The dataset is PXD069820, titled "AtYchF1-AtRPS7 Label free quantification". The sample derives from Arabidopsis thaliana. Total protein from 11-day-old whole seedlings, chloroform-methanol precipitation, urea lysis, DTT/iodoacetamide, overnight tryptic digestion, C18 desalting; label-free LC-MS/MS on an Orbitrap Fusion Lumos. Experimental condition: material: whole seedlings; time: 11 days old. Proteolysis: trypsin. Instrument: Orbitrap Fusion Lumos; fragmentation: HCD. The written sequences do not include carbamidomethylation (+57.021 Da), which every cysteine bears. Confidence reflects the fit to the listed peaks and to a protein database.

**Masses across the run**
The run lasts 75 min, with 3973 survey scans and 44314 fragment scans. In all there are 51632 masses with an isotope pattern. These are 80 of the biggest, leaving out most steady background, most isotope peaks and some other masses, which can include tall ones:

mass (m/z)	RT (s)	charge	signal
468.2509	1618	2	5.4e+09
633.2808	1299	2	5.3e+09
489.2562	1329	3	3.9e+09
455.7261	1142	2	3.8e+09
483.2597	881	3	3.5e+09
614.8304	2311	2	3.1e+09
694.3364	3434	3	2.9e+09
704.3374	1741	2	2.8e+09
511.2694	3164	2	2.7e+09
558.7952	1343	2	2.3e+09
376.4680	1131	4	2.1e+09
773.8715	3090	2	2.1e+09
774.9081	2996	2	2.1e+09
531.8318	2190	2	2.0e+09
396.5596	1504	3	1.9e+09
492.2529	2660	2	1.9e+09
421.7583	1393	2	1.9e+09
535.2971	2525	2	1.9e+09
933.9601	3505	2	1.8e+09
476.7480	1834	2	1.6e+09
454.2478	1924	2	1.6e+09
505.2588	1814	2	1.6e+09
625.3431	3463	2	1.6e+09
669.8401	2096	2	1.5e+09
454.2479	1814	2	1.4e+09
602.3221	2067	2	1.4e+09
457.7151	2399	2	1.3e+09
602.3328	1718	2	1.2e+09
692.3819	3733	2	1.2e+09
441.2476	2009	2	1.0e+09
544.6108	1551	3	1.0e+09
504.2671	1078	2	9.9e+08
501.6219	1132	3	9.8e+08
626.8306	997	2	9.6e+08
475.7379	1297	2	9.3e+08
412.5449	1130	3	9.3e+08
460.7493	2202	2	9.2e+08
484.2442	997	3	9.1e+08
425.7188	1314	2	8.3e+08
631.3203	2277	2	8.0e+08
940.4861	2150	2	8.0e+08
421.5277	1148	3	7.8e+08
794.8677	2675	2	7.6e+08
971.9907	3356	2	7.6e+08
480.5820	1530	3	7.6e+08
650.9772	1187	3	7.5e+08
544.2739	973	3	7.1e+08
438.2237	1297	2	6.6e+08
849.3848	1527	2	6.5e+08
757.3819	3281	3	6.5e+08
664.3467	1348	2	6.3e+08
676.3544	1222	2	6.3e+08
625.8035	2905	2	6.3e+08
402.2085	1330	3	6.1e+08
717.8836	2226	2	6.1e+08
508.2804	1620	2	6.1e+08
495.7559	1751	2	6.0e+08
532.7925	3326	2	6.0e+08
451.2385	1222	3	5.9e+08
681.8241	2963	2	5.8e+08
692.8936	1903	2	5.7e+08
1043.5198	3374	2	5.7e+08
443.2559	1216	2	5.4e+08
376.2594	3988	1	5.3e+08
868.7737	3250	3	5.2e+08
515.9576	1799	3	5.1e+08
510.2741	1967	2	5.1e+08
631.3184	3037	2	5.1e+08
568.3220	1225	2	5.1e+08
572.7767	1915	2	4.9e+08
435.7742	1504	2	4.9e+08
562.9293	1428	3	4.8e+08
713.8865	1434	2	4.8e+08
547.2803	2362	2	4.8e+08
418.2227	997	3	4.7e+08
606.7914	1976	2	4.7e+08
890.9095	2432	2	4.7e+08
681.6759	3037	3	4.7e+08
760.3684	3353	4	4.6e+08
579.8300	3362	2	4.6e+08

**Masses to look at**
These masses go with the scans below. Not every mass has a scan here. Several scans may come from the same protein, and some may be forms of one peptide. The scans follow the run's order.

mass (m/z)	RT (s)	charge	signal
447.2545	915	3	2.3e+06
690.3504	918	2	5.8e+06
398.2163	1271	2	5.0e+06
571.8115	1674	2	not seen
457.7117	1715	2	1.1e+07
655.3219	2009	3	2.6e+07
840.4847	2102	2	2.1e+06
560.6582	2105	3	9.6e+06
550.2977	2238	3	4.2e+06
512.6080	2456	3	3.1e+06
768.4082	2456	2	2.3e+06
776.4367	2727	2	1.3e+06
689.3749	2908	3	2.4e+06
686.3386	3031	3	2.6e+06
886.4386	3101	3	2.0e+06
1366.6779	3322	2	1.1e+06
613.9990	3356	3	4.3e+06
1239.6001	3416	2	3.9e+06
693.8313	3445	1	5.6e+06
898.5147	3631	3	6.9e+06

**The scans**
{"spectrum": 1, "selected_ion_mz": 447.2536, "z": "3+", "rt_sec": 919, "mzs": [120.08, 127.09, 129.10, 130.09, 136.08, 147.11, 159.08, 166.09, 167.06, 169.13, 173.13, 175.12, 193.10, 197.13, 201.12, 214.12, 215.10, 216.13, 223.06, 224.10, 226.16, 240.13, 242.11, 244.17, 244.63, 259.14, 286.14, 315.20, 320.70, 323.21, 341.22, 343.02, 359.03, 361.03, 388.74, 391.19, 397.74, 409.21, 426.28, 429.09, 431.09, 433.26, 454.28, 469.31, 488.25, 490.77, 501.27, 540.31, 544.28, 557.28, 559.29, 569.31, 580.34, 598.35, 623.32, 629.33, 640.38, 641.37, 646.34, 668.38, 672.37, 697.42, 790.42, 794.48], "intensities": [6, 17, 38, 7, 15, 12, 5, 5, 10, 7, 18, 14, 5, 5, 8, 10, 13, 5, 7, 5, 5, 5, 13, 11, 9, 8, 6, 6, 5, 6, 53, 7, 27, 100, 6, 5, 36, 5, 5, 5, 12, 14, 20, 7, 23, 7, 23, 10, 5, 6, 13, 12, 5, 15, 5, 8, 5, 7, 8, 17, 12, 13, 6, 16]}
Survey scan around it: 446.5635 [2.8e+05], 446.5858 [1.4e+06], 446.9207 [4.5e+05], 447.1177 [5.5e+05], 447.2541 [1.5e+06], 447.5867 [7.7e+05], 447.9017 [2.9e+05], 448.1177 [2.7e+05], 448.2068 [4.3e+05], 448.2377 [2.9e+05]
Fragment assignments: 127.09 -> b2-NH3++ | 175.12 -> y1 | 244.63 -> y4++ | 391.19 -> y3 | 488.25 -> y4 | 559.29 -> y5 | 569.31 -> b5 | 668.38 -> b6 | 672.37 -> y6
Best match: LRNQGVIAPTDR
P(correct): 99%

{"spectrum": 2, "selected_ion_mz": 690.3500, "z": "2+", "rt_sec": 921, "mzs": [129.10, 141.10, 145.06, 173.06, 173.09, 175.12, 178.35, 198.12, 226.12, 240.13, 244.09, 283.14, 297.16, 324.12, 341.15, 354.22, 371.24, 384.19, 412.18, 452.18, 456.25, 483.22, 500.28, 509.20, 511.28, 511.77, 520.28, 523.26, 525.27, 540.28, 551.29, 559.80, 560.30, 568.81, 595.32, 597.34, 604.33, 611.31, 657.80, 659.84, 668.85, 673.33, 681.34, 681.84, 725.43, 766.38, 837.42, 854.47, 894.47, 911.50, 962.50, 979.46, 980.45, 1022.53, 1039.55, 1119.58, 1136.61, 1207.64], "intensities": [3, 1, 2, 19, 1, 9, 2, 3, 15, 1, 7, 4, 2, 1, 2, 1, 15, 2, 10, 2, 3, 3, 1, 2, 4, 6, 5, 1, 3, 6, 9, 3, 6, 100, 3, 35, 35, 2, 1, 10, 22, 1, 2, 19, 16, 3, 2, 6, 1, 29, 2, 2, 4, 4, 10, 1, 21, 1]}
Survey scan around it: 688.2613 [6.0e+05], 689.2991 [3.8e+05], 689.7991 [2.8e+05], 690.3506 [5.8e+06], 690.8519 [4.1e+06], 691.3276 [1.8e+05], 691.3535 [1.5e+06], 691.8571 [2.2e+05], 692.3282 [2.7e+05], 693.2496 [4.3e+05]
Fragment assignments: 145.06 -> a1 | 173.06 -> b1 | 175.12 -> y1 | 198.12 -> PQ-CO internal | 226.12 -> PQ internal | 244.09 -> b2 | 283.14 -> PQG internal | 297.16 -> APQ internal | 341.15 -> b3 | 354.22 -> y3-NH3 | 371.24 -> y3 | 412.18 -> PQGE internal | 452.18 -> b4-NH3 | 456.25 -> y8++ | 500.28 -> y4 | 509.20 -> b5-NH3 | 511.28 -> y9-H2O++ | 511.77 -> y9-NH3++ | 520.28 -> y9++ | 540.28 -> PQGEK internal | 559.80 -> y10-H2O++ | 560.30 -> y10-NH3++ | 568.81 -> y10++ | 595.32 -> y11-H2O++ | 597.34 -> y5 | 604.33 -> y11++ | 681.34 -> precursor-H2O++ | 681.84 -> precursor-NH3++ | 725.43 -> y6 | 854.47 -> y7 | 894.47 -> y8-NH3 | 911.50 -> y8 | 1022.53 -> y9-NH3 | 1039.55 -> y9 | 1119.58 -> y10-NH3 | 1136.61 -> y10 | 1207.64 -> y11
Best match: [+43.0058]-EAPQGEKPEPVR
P(correct): 90%

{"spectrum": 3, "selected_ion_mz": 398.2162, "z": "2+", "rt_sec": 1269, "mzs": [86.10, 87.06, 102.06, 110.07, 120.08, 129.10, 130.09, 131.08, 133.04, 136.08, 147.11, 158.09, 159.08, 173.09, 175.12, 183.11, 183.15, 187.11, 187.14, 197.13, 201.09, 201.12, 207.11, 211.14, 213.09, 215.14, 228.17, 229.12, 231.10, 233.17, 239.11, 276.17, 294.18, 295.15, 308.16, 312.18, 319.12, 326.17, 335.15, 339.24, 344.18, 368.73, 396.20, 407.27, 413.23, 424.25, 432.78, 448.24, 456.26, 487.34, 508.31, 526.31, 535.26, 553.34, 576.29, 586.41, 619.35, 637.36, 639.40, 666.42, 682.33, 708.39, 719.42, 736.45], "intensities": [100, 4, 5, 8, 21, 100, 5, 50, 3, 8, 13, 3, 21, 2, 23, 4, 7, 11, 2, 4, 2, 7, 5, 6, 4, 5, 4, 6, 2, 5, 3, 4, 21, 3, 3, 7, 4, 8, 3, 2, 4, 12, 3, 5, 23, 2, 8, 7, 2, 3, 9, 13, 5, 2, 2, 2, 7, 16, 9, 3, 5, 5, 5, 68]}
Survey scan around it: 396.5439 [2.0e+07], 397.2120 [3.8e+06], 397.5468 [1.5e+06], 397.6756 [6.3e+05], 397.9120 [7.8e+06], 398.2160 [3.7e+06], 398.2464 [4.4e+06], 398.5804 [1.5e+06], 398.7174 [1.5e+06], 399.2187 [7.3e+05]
Fragment assignments: 86.10 -> L/I immonium | 102.06 -> E immonium | 120.08 -> F immonium | 129.10 -> y1-H2O | 130.09 -> y1-NH3 | 131.08 -> a2 | 147.11 -> y1 | 159.08 -> b2 | 294.18 -> y2 | 326.17 -> ETI-H2O internal | 344.18 -> ETI internal | 407.27 -> y3 | 508.31 -> y4 | 619.35 -> y5-H2O | 637.36 -> y5 | 708.39 -> y6
Best match: SAETIFK
P(correct): 70%
Other possibilities: SAETLFK (25%)
I/L variants: identical fragment masses.

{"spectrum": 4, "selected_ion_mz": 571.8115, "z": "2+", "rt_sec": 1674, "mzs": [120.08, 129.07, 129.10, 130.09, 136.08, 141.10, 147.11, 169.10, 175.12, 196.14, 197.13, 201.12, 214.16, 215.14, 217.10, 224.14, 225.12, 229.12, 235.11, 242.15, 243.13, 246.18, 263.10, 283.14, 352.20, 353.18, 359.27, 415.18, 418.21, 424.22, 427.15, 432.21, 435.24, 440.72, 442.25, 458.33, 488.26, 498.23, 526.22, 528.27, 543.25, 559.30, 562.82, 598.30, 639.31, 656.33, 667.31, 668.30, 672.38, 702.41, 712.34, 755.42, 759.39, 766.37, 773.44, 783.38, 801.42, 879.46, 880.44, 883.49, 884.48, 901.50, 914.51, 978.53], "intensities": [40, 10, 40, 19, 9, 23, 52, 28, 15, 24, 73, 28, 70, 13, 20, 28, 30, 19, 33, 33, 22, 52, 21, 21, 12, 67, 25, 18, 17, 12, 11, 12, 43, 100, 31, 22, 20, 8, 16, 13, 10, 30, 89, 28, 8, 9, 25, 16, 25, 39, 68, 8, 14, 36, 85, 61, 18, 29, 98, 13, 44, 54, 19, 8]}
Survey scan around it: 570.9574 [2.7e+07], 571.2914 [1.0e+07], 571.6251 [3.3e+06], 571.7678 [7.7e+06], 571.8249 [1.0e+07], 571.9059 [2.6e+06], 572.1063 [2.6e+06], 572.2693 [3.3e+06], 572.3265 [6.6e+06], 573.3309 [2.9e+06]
Fragment assignments: 175.12 -> y1 | 528.27 -> b5 | 656.33 -> b6 | 672.38 -> y6 | 801.42 -> y7
Best match: VLEEGQKSPR
P(correct): 65%
Other possibilities: VELEGQKSPR (5%)
The peaks leave doubt about the order of one residue pair.
Likely also present: QLQAEDVIVK/2 at m/z 571.82, with 147.11 -> y1 | 242.15 -> b2 | 246.18 -> y2 | 359.27 -> y3 | 458.33 -> y4 | 702.41 -> y6 | 773.44 -> y7 | 901.50 -> y8

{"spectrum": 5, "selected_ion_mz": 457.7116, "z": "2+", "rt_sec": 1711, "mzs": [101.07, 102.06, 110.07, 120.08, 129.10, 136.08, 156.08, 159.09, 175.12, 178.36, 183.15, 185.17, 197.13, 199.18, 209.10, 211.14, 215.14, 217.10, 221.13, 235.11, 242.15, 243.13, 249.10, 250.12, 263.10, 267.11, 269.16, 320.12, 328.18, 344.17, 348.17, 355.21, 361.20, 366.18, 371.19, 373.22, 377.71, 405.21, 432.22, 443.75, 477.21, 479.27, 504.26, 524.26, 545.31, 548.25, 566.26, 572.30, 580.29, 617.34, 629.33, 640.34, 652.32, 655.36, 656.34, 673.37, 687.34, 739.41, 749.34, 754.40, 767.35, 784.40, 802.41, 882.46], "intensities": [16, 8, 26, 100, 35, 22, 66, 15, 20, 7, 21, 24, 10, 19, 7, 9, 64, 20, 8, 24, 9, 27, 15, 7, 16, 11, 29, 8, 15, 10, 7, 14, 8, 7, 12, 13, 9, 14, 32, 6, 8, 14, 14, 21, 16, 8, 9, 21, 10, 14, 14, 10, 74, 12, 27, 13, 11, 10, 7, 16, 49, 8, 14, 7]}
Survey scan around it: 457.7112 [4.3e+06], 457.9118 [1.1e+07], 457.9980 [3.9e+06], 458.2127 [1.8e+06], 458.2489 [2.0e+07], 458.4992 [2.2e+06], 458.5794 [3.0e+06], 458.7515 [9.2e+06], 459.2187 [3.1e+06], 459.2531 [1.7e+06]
Fragment assignments: 120.08 -> F immonium | 136.08 -> Y immonium | 159.09 -> W immonium | 175.12 -> y1 | 235.11 -> a2 | 263.10 -> b2 | 320.12 -> b3 | 344.17 -> y2-NH3 | 361.20 -> y2 | 524.26 -> y3 | 652.32 -> y5 | 749.34 -> y6-H2O | 767.35 -> y6
Best match: FDGAYWR
P(correct): 99%
Likely also present: EHVEAWKPIVDAVHAK/4 at m/z 458.00, with 267.11 -> b2 | 355.21 -> y3 | 366.18 -> b3 | 566.26 -> b5 | 640.34 -> y6 | 739.41 -> y7

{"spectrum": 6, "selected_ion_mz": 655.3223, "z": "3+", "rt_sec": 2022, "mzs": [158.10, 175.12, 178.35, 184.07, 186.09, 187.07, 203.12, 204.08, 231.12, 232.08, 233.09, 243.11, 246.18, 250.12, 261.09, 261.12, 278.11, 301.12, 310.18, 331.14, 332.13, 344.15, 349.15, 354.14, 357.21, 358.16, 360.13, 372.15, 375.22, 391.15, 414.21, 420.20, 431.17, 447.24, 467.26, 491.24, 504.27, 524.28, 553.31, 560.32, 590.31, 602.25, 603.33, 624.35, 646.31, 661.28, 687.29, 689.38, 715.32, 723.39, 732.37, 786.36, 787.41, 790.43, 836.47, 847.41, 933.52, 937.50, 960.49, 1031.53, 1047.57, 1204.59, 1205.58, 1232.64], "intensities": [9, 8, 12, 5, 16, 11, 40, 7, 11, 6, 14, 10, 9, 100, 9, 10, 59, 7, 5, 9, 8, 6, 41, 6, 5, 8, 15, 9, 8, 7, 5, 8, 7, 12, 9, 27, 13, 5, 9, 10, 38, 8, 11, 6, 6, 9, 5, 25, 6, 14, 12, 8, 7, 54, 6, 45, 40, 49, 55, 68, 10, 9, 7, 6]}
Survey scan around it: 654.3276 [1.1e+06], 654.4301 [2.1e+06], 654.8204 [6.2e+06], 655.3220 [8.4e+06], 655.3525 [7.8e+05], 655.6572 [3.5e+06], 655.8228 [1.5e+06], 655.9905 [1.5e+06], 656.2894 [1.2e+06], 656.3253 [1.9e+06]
Fragment assignments: 203.12 -> a2 | 231.12 -> b2 | 310.18 -> y2 | 391.15 -> b3 | 447.24 -> y3 | 467.26 -> y7++ | 560.32 -> y4 | 661.28 -> b6 | 723.39 -> y5 | 787.41 -> y14++ | 836.47 -> y6 | 933.52 -> y7 | 1047.57 -> y8 | 1232.64 -> y10
Best match: MVCAQAANANPLYLHYK
P(correct): 99%

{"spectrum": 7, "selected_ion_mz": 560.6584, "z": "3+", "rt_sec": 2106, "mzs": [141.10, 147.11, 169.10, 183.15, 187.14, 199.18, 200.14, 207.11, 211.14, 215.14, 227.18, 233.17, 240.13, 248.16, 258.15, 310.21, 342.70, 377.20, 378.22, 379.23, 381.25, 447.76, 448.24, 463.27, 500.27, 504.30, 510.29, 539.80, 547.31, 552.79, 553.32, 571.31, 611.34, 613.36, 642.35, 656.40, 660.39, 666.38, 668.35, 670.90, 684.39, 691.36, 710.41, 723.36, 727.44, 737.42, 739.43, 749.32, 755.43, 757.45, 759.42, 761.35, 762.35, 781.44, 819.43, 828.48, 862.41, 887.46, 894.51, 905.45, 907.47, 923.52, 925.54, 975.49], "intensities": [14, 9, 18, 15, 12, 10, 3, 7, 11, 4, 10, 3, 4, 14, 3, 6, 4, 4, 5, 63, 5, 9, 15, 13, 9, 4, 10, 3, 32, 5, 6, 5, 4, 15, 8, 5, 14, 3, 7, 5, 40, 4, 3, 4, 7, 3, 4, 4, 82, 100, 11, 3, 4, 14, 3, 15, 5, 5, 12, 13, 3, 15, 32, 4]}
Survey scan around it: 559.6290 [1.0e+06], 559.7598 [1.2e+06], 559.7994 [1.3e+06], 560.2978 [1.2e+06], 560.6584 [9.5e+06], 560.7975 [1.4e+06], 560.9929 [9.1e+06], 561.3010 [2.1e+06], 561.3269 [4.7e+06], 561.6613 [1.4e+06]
Fragment assignments: 141.10 -> AP-CO internal | 147.11 -> y1 | 169.10 -> AP internal | 183.15 -> PI-CO internal | 199.18 -> IL-CO internal | 211.14 -> PI internal | 227.18 -> IL internal | 240.13 -> b2-H2O | 248.16 -> y2 | 258.15 -> b2 | 310.21 -> PIV internal | 342.70 -> b6++ | 377.20 -> y3 | 378.22 -> b7++ | 379.23 -> y7++ | 381.25 -> APIV internal | 448.24 -> y4 | 463.27 -> y9++ | 500.27 -> b4 | 510.29 -> PIVAE internal | 547.31 -> y5 | 611.34 -> PIVAET internal | 613.36 -> b5 | 656.40 -> a6 | 660.39 -> y6 | 666.38 -> b6-H2O | 684.39 -> b6 | 727.44 -> a7 | 737.42 -> b7-H2O | 739.43 -> y7-H2O | 755.43 -> b7 | 757.45 -> y7 | 828.48 -> y8 | 923.52 -> b9 | 925.54 -> y9
Best match: KEEILAAPAPIVAETK
P(correct): 99%

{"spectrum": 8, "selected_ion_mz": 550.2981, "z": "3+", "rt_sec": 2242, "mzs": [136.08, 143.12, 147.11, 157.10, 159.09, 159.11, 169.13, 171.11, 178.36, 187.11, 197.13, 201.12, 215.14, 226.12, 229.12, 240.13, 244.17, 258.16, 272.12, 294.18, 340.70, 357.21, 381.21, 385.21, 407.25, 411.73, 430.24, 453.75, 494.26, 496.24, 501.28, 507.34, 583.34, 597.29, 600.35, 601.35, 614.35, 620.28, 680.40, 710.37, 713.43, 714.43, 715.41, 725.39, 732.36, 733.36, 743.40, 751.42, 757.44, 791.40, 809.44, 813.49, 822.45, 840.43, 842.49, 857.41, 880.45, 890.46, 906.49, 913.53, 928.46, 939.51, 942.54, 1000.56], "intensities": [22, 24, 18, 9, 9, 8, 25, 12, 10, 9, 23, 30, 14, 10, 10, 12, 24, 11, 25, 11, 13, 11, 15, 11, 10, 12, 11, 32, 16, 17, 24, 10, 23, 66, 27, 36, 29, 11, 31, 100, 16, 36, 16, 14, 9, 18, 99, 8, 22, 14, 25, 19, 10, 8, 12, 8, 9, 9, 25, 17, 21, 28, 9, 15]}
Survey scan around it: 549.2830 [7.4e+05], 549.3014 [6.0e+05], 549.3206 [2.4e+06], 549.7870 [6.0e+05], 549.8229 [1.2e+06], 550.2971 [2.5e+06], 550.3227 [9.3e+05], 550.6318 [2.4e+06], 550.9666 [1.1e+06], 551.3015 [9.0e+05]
Fragment assignments: 147.11 -> y1 | 294.18 -> y2 | 381.21 -> y3 | 453.75 -> y8++ | 496.24 -> y4 | 597.29 -> y5 | 614.35 -> b6 | 710.37 -> y6 | 725.39 -> b7-H2O | 743.40 -> b7 | 809.44 -> y7 | 906.49 -> y8 | 939.51 -> b9
Best match: KVGLTDEPVITDSFK
P(correct): 99%

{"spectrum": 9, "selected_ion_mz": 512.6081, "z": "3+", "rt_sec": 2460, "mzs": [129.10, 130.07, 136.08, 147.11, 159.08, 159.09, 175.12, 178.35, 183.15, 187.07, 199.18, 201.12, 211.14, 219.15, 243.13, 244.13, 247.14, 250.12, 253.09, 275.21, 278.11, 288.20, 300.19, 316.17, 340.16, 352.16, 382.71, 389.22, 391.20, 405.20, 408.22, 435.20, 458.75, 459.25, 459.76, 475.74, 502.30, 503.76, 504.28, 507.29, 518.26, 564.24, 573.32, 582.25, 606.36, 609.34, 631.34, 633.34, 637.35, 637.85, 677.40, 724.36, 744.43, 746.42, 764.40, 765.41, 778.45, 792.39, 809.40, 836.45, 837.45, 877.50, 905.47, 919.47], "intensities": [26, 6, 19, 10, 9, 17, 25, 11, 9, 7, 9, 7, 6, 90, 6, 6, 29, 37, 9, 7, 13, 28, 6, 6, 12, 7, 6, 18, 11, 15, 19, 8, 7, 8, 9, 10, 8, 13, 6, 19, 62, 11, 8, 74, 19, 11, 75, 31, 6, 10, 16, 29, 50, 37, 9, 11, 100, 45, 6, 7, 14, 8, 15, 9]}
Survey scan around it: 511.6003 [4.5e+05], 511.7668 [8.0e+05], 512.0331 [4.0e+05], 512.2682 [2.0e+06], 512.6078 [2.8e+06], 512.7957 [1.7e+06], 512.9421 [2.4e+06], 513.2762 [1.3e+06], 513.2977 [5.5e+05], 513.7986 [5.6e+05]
Fragment assignments: 175.12 -> y1 | 253.09 -> b2 | 316.17 -> y5++ | 340.16 -> b6++ | 352.16 -> b3 | 389.22 -> y3 | 435.20 -> b4-H2O | 518.26 -> y4 | 564.24 -> b5-H2O | 582.25 -> b5 | 631.34 -> y5 | 744.43 -> y6 | 764.40 -> a7 | 792.39 -> b7 | 905.47 -> b8
Best match: HDVTEPLLIEVDR
P(correct): 99%

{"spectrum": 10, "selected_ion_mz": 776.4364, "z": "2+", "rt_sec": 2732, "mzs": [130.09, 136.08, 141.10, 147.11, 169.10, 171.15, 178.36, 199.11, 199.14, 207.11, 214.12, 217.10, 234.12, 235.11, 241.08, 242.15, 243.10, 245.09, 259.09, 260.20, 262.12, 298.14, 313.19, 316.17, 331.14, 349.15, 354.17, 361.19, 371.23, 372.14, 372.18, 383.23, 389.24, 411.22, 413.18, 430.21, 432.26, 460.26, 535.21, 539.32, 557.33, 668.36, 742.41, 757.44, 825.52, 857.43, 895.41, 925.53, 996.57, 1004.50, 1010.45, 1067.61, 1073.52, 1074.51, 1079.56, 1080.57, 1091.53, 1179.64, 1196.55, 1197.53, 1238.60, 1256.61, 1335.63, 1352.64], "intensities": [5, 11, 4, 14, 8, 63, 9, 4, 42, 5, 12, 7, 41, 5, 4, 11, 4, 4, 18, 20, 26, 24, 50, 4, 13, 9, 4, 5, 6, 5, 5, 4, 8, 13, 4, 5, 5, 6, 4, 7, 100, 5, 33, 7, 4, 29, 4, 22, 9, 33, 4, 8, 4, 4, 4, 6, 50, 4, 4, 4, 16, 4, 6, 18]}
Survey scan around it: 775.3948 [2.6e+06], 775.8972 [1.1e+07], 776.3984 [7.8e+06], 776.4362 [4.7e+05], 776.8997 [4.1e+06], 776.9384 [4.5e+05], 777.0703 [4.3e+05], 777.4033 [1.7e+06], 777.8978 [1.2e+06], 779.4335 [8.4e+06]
Against scan 7, the neutral mass is about 128.10 Da lighter. The peaks in common include scan 7's y1, y7 and y9. Moved by the same mass: scan 7's b4 to 372.18 (b3 here).
Fragment assignments: 130.09 -> y1-NH3 | 147.11 -> y1 | 241.08 -> b2-H2O | 259.09 -> b2 | 354.17 -> b3-H2O | 372.18 -> b3 | 757.44 -> y7 | 925.53 -> y9 | 996.57 -> y10 | 1067.61 -> y11
Best match: EEILAAPAPIVAETK
P(correct): 90%
Likely also present: VVNFSFDGQPAELK/2 at m/z 775.89, with 199.14 -> b2 | 260.20 -> y2 | 313.19 -> b3 | 389.24 -> y3 | 460.26 -> b4 | 557.33 -> y5 | 742.41 -> y7 | 857.43 -> y8 | 1004.50 -> y9 | 1091.53 -> y10 | 1238.60 -> y11

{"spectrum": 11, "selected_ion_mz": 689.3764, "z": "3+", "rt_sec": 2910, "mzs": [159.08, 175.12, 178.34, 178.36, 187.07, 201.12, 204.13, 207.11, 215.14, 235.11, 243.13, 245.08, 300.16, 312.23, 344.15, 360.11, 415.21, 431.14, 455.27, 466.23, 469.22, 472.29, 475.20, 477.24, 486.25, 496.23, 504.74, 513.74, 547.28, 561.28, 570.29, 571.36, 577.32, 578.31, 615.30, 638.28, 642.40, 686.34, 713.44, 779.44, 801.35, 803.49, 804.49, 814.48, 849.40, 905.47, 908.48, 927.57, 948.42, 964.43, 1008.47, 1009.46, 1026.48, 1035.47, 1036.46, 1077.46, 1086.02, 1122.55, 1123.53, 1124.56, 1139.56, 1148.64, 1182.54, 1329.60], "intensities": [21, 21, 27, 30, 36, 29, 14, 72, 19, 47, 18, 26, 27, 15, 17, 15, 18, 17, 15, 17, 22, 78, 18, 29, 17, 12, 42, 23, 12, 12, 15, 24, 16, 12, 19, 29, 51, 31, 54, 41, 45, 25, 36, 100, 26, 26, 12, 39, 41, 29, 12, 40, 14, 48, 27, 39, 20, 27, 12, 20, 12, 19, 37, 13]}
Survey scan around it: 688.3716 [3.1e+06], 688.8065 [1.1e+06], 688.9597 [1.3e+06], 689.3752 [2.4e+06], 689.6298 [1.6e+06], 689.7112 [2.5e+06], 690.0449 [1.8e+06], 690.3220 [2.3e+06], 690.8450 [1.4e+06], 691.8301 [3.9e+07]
Fragment assignments: 175.12 -> y1 | 455.27 -> y4-NH3 | 469.22 -> b8-H2O++ | 472.29 -> y4 | 504.74 -> b9-H2O++ | 513.74 -> b9++ | 561.28 -> b10-H2O++ | 570.29 -> b10++ | 571.36 -> y5 | 642.40 -> y6 | 713.44 -> y7 | 814.48 -> y8 | 927.57 -> y9 | 1008.47 -> b9-H2O | 1009.46 -> b9-NH3 | 1026.48 -> b9 | 1122.55 -> b10-NH3 | 1139.56 -> b10
Best match: QQVNNHFSAIITAAVPLSR
P(correct): 90%
Likely also present: DAIEFYGDFDGK/2 at m/z 688.81, with 187.07 -> b2 | 204.13 -> y2 | 300.16 -> b3 | 466.23 -> y4 | 638.28 -> y6 | 801.35 -> y7 | 948.42 -> y8 | 1077.46 -> y9

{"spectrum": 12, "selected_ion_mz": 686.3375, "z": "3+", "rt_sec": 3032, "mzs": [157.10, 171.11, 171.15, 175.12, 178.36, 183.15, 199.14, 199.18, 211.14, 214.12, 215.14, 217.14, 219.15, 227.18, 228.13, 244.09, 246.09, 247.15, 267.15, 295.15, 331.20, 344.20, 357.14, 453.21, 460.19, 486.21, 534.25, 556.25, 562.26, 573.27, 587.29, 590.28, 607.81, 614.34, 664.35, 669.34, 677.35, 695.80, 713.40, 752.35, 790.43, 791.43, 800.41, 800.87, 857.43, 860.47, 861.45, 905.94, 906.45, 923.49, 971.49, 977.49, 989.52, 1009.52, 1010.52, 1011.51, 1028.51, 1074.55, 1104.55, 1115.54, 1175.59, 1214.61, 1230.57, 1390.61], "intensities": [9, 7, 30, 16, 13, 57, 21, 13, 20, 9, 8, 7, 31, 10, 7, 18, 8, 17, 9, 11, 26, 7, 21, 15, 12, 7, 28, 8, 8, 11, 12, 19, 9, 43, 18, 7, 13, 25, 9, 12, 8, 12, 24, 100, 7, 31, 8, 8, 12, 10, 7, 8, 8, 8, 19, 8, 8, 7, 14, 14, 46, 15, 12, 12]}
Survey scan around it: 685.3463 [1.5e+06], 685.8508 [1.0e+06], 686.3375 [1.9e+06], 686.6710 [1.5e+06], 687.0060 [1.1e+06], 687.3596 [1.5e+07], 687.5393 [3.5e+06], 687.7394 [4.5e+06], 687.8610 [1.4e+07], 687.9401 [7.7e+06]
Fragment assignments: 175.12 -> y1 | 219.15 -> a2 | 247.15 -> b2 | 344.20 -> b3 | 453.21 -> y3 | 486.21 -> PLCD internal | 590.28 -> y4 | 695.80 -> y12++ | 752.35 -> y13++ | 800.41 -> y6 | 800.87 -> y14++ | 857.43 -> y15++ | 905.94 -> y16++ | 906.45 -> y16++ isotope | 971.49 -> y8 | 1011.51 -> b9-H2O | 1028.51 -> y9 | 1115.54 -> y10 | 1230.57 -> y11 | 1390.61 -> y12
Best match: VFPIPLCDSGGNPLHYDR
P(correct): 99%

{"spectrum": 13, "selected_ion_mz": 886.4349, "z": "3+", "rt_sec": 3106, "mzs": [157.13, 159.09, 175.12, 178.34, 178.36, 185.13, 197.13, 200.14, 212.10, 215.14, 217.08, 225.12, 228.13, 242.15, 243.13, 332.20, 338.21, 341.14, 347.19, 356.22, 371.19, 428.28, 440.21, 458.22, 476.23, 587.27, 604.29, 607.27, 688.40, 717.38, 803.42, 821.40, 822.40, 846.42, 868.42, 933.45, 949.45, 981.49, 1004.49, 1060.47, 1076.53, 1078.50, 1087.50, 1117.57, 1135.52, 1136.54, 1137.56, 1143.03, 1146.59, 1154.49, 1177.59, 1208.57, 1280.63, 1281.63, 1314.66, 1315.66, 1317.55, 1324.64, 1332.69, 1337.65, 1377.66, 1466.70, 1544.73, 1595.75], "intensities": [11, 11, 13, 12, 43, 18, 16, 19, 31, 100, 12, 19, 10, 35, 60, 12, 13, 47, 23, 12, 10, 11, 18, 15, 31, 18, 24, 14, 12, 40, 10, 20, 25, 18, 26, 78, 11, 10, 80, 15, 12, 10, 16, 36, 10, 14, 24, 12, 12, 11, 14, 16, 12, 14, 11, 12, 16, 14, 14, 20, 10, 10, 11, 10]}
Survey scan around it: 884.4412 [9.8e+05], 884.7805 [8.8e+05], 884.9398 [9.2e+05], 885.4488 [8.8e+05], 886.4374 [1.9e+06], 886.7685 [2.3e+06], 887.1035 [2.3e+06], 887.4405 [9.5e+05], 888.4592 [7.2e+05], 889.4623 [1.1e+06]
Fragment assignments: 157.13 -> LA-CO internal | 185.13 -> LA internal | 215.14 -> a2 | 217.08 -> SE internal | 225.12 -> b2-H2O | 242.15 -> LQ internal | 243.13 -> b2 | 338.21 -> b3-H2O | 347.19 -> y3 | 356.22 -> b3 | 371.19 -> ELQ internal | 458.22 -> y4-H2O | 476.23 -> y4 | 587.27 -> y5-NH3 | 604.29 -> y5 | 717.38 -> y6 | 846.42 -> y7 | 933.45 -> y8 | 1004.49 -> y9 | 1078.50 -> y19-H2O++ | 1087.50 -> y19++ | 1117.57 -> y10 | 1143.03 -> y20-NH3++ | 1280.63 -> y11 | 1281.63 -> y11 isotope | 1337.65 -> y12 | 1377.66 -> b12 | 1466.70 -> y13 | 1595.75 -> y14
Best match: EILQSESFKEEGYLASELQEAEK
P(correct): 99%

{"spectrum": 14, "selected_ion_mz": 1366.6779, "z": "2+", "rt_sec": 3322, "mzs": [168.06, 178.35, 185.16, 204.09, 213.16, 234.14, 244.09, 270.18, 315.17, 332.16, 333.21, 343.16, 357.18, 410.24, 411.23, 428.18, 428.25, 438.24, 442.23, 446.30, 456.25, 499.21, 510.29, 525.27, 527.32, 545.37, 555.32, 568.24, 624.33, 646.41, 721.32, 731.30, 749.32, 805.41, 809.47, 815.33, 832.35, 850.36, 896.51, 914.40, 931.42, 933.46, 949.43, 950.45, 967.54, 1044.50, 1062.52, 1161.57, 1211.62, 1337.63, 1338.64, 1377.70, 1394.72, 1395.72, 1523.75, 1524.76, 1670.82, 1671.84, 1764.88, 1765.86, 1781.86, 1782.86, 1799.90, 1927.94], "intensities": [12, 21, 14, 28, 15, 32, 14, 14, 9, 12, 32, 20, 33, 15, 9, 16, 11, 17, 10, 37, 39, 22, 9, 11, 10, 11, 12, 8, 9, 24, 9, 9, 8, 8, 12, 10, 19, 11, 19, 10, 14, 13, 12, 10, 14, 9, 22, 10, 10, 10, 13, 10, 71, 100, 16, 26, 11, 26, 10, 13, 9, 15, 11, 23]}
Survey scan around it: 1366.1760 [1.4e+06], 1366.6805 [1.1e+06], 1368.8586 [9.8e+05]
Fragment assignments: 185.16 -> a2 | 213.16 -> b2 | 234.14 -> y2 | 244.09 -> GAD internal | 270.18 -> b3 | 333.21 -> y3 | 343.16 -> GADV internal | 357.18 -> LGAD internal | 428.25 -> a5 | 438.24 -> b5-H2O | 446.30 -> y4 | 456.25 -> b5 | 527.32 -> a6 | 545.37 -> y5 | 555.32 -> b6 | 624.33 -> b7-H2O | 646.41 -> y6 | 805.41 -> b8 | 809.47 -> y7 | 896.51 -> y8 | 933.46 -> b10 | 967.54 -> y9 | 1044.50 -> b11-NH3 | 1211.62 -> y11 | 1337.63 -> b13 | 1338.64 -> b13 isotope | 1377.70 -> y13-H2O | 1524.76 -> y14 | 1781.86 -> y16-H2O | 1782.86 -> y16-NH3 | 1927.94 -> y18
Best match: VLGADVSYGAQFEPSN[+0.9840]EASYTVIVSK
P(correct): 60%
Other possibilities: VLGADVSYGAQFEPSNEASYTVIVSK at M+1 (25%)

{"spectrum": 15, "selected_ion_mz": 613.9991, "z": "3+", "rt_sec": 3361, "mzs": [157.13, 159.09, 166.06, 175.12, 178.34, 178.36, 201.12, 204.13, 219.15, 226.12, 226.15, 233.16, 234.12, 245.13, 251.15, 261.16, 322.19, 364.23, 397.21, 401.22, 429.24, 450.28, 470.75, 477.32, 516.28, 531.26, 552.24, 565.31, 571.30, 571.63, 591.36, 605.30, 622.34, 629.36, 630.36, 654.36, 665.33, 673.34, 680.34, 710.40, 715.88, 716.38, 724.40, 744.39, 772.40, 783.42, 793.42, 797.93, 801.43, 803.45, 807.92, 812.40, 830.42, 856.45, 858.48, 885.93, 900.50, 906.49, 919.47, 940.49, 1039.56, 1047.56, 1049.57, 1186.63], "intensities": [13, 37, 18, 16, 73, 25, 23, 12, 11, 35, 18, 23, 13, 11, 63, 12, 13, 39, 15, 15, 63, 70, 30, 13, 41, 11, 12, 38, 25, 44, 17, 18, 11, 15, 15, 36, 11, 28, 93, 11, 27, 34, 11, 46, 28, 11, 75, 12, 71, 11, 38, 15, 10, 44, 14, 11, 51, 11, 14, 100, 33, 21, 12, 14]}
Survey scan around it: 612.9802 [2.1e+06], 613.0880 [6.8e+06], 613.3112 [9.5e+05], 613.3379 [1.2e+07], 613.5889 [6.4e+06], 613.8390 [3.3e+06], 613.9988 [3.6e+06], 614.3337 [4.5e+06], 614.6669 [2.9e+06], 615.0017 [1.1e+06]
Fragment assignments: 226.15 -> b2 | 233.16 -> FL-CO internal | 245.13 -> PF internal | 261.16 -> FL internal | 397.21 -> y6++ | 401.22 -> b7++ | 450.28 -> y3 | 470.75 -> y7++ | 565.31 -> y4 | 571.30 -> y14+++ | 571.63 -> y14+++ isotope | 654.36 -> b6 | 673.34 -> PPSPFF internal | 680.34 -> y5 | 715.88 -> y11++ | 716.38 -> y11++ isotope | 783.42 -> b7-H2O | 793.42 -> y6 | 801.43 -> b7 | 807.92 -> y13++ | 856.45 -> y14++ | 900.50 -> b8 | 940.49 -> y7 | 1039.56 -> y8 | 1047.56 -> b9 | 1186.63 -> y9
Best match: KPPSPFFVFLDDFRK
P(correct): 99%
Likely also present: IHLINLSDKPQWFLDISPQGK/4 at m/z 613.09, with 204.13 -> y2 | 251.15 -> b2 | 364.23 -> b3 | 429.24 -> y4 | 477.32 -> b4 | 516.28 -> y5 | 591.36 -> b5 | 629.36 -> y6 | 744.39 -> y7

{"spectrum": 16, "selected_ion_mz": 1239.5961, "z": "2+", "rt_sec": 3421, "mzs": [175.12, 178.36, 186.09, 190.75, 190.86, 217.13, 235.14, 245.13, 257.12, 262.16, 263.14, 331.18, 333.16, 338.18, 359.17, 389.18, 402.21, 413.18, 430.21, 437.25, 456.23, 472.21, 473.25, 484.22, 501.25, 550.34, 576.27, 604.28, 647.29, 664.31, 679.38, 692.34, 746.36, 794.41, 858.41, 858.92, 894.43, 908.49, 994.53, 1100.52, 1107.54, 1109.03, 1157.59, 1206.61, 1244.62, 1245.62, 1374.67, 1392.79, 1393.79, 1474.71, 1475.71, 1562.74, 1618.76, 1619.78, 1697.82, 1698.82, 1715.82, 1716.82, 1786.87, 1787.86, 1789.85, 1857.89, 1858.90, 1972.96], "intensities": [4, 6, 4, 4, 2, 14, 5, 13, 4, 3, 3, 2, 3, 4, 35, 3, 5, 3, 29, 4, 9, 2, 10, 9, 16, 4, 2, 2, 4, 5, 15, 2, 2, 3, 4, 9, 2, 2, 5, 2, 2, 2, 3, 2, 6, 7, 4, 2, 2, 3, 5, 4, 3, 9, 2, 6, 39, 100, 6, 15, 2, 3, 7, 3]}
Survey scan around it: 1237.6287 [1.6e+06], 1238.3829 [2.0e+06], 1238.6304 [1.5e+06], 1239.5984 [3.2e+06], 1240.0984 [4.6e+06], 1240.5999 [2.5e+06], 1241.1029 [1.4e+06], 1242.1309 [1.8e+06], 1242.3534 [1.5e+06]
Fragment assignments: 175.12 -> y1 | 235.14 -> a2 | 245.13 -> b2-H2O | 257.12 -> NAA internal | 263.14 -> b2 | 333.16 -> FNA internal | 338.18 -> y2 | 359.17 -> PFN internal | 430.21 -> PFNA internal | 437.25 -> y3 | 472.21 -> PGSTE internal | 501.25 -> PFNAA internal | 550.34 -> y4 | 604.28 -> b5-NH3 | 679.38 -> y5 | 692.34 -> b6 | 746.36 -> b7-NH3 | 794.41 -> y6 | 858.41 -> y15++ | 994.53 -> y8 | 1157.59 -> y9 | 1244.62 -> y10 | 1245.62 -> y10 isotope | 1474.71 -> y12 | 1475.71 -> y12 isotope | 1618.76 -> y14 | 1697.82 -> y15-H2O | 1715.82 -> y15 | 1786.87 -> y16 | 1857.89 -> y17
Best match: YVPFNAAPGSTESYSLDEIVYR
P(correct): 99%

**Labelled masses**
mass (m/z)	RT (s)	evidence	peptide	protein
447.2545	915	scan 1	LRNQGVIAPTDR	TS1
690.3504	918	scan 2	[+43.0058]-EAPQGEKPEPVR	RPS15A
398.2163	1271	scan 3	SAETIFK (I or L uncertain)	PATL2 (or a close relative)
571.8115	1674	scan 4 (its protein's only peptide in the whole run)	VLEEGQKSPR (uncertain)	TRM3, if the peptide is right (rests on one peptide)
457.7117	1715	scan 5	FDGAYWR	TS1
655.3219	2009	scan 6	MVCAQAANANPLYLHYK	TS1
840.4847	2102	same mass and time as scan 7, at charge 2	KEEILAAPAPIVAETK	PATL2
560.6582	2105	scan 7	KEEILAAPAPIVAETK	PATL2
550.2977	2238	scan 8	KVGLTDEPVITDSFK	PATL2
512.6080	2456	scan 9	HDVTEPLLIEVDR	UXS3
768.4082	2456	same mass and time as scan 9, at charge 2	HDVTEPLLIEVDR	UXS3
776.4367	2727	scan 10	EEILAAPAPIVAETK	PATL2
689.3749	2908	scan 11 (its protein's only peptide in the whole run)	QQVNNHFSAIITAAVPLSR	At4g30140 (rests on one peptide)
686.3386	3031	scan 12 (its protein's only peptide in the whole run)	VFPIPLCDSGGNPLHYDR	hypothetical protein (A0A7G2EYW1) (rests on one peptide)
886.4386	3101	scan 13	EILQSESFKEEGYLASELQEAEK	PATL2
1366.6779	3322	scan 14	VLGADVSYGAQFEPSN[+0.9840]EASYTVIVSK (modification uncertain)	PATL2
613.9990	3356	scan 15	KPPSPFFVFLDDFRK	HMGB5
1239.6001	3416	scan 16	YVPFNAAPGSTESYSLDEIVYR	TS1
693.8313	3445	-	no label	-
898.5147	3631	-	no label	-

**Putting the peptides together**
- Scans 1, 5, 6 and 16: 4 peptides of Threonine synthase 1, chloroplastic (TS1, Q9S7B5). These scans cover residues 83-104, 123-129, 362-378 and 455-466 of its 526 residues.
- Scans 3, 7, 8, 10, 13 and 14: 6 peptides of Patellin-2 (PATL2, Q56ZI2). These scans cover residues 73-95, 171-186, 551-557, 612-637 and 640-654 of its 683 residues. 1 of the peptides could also come from a close relative.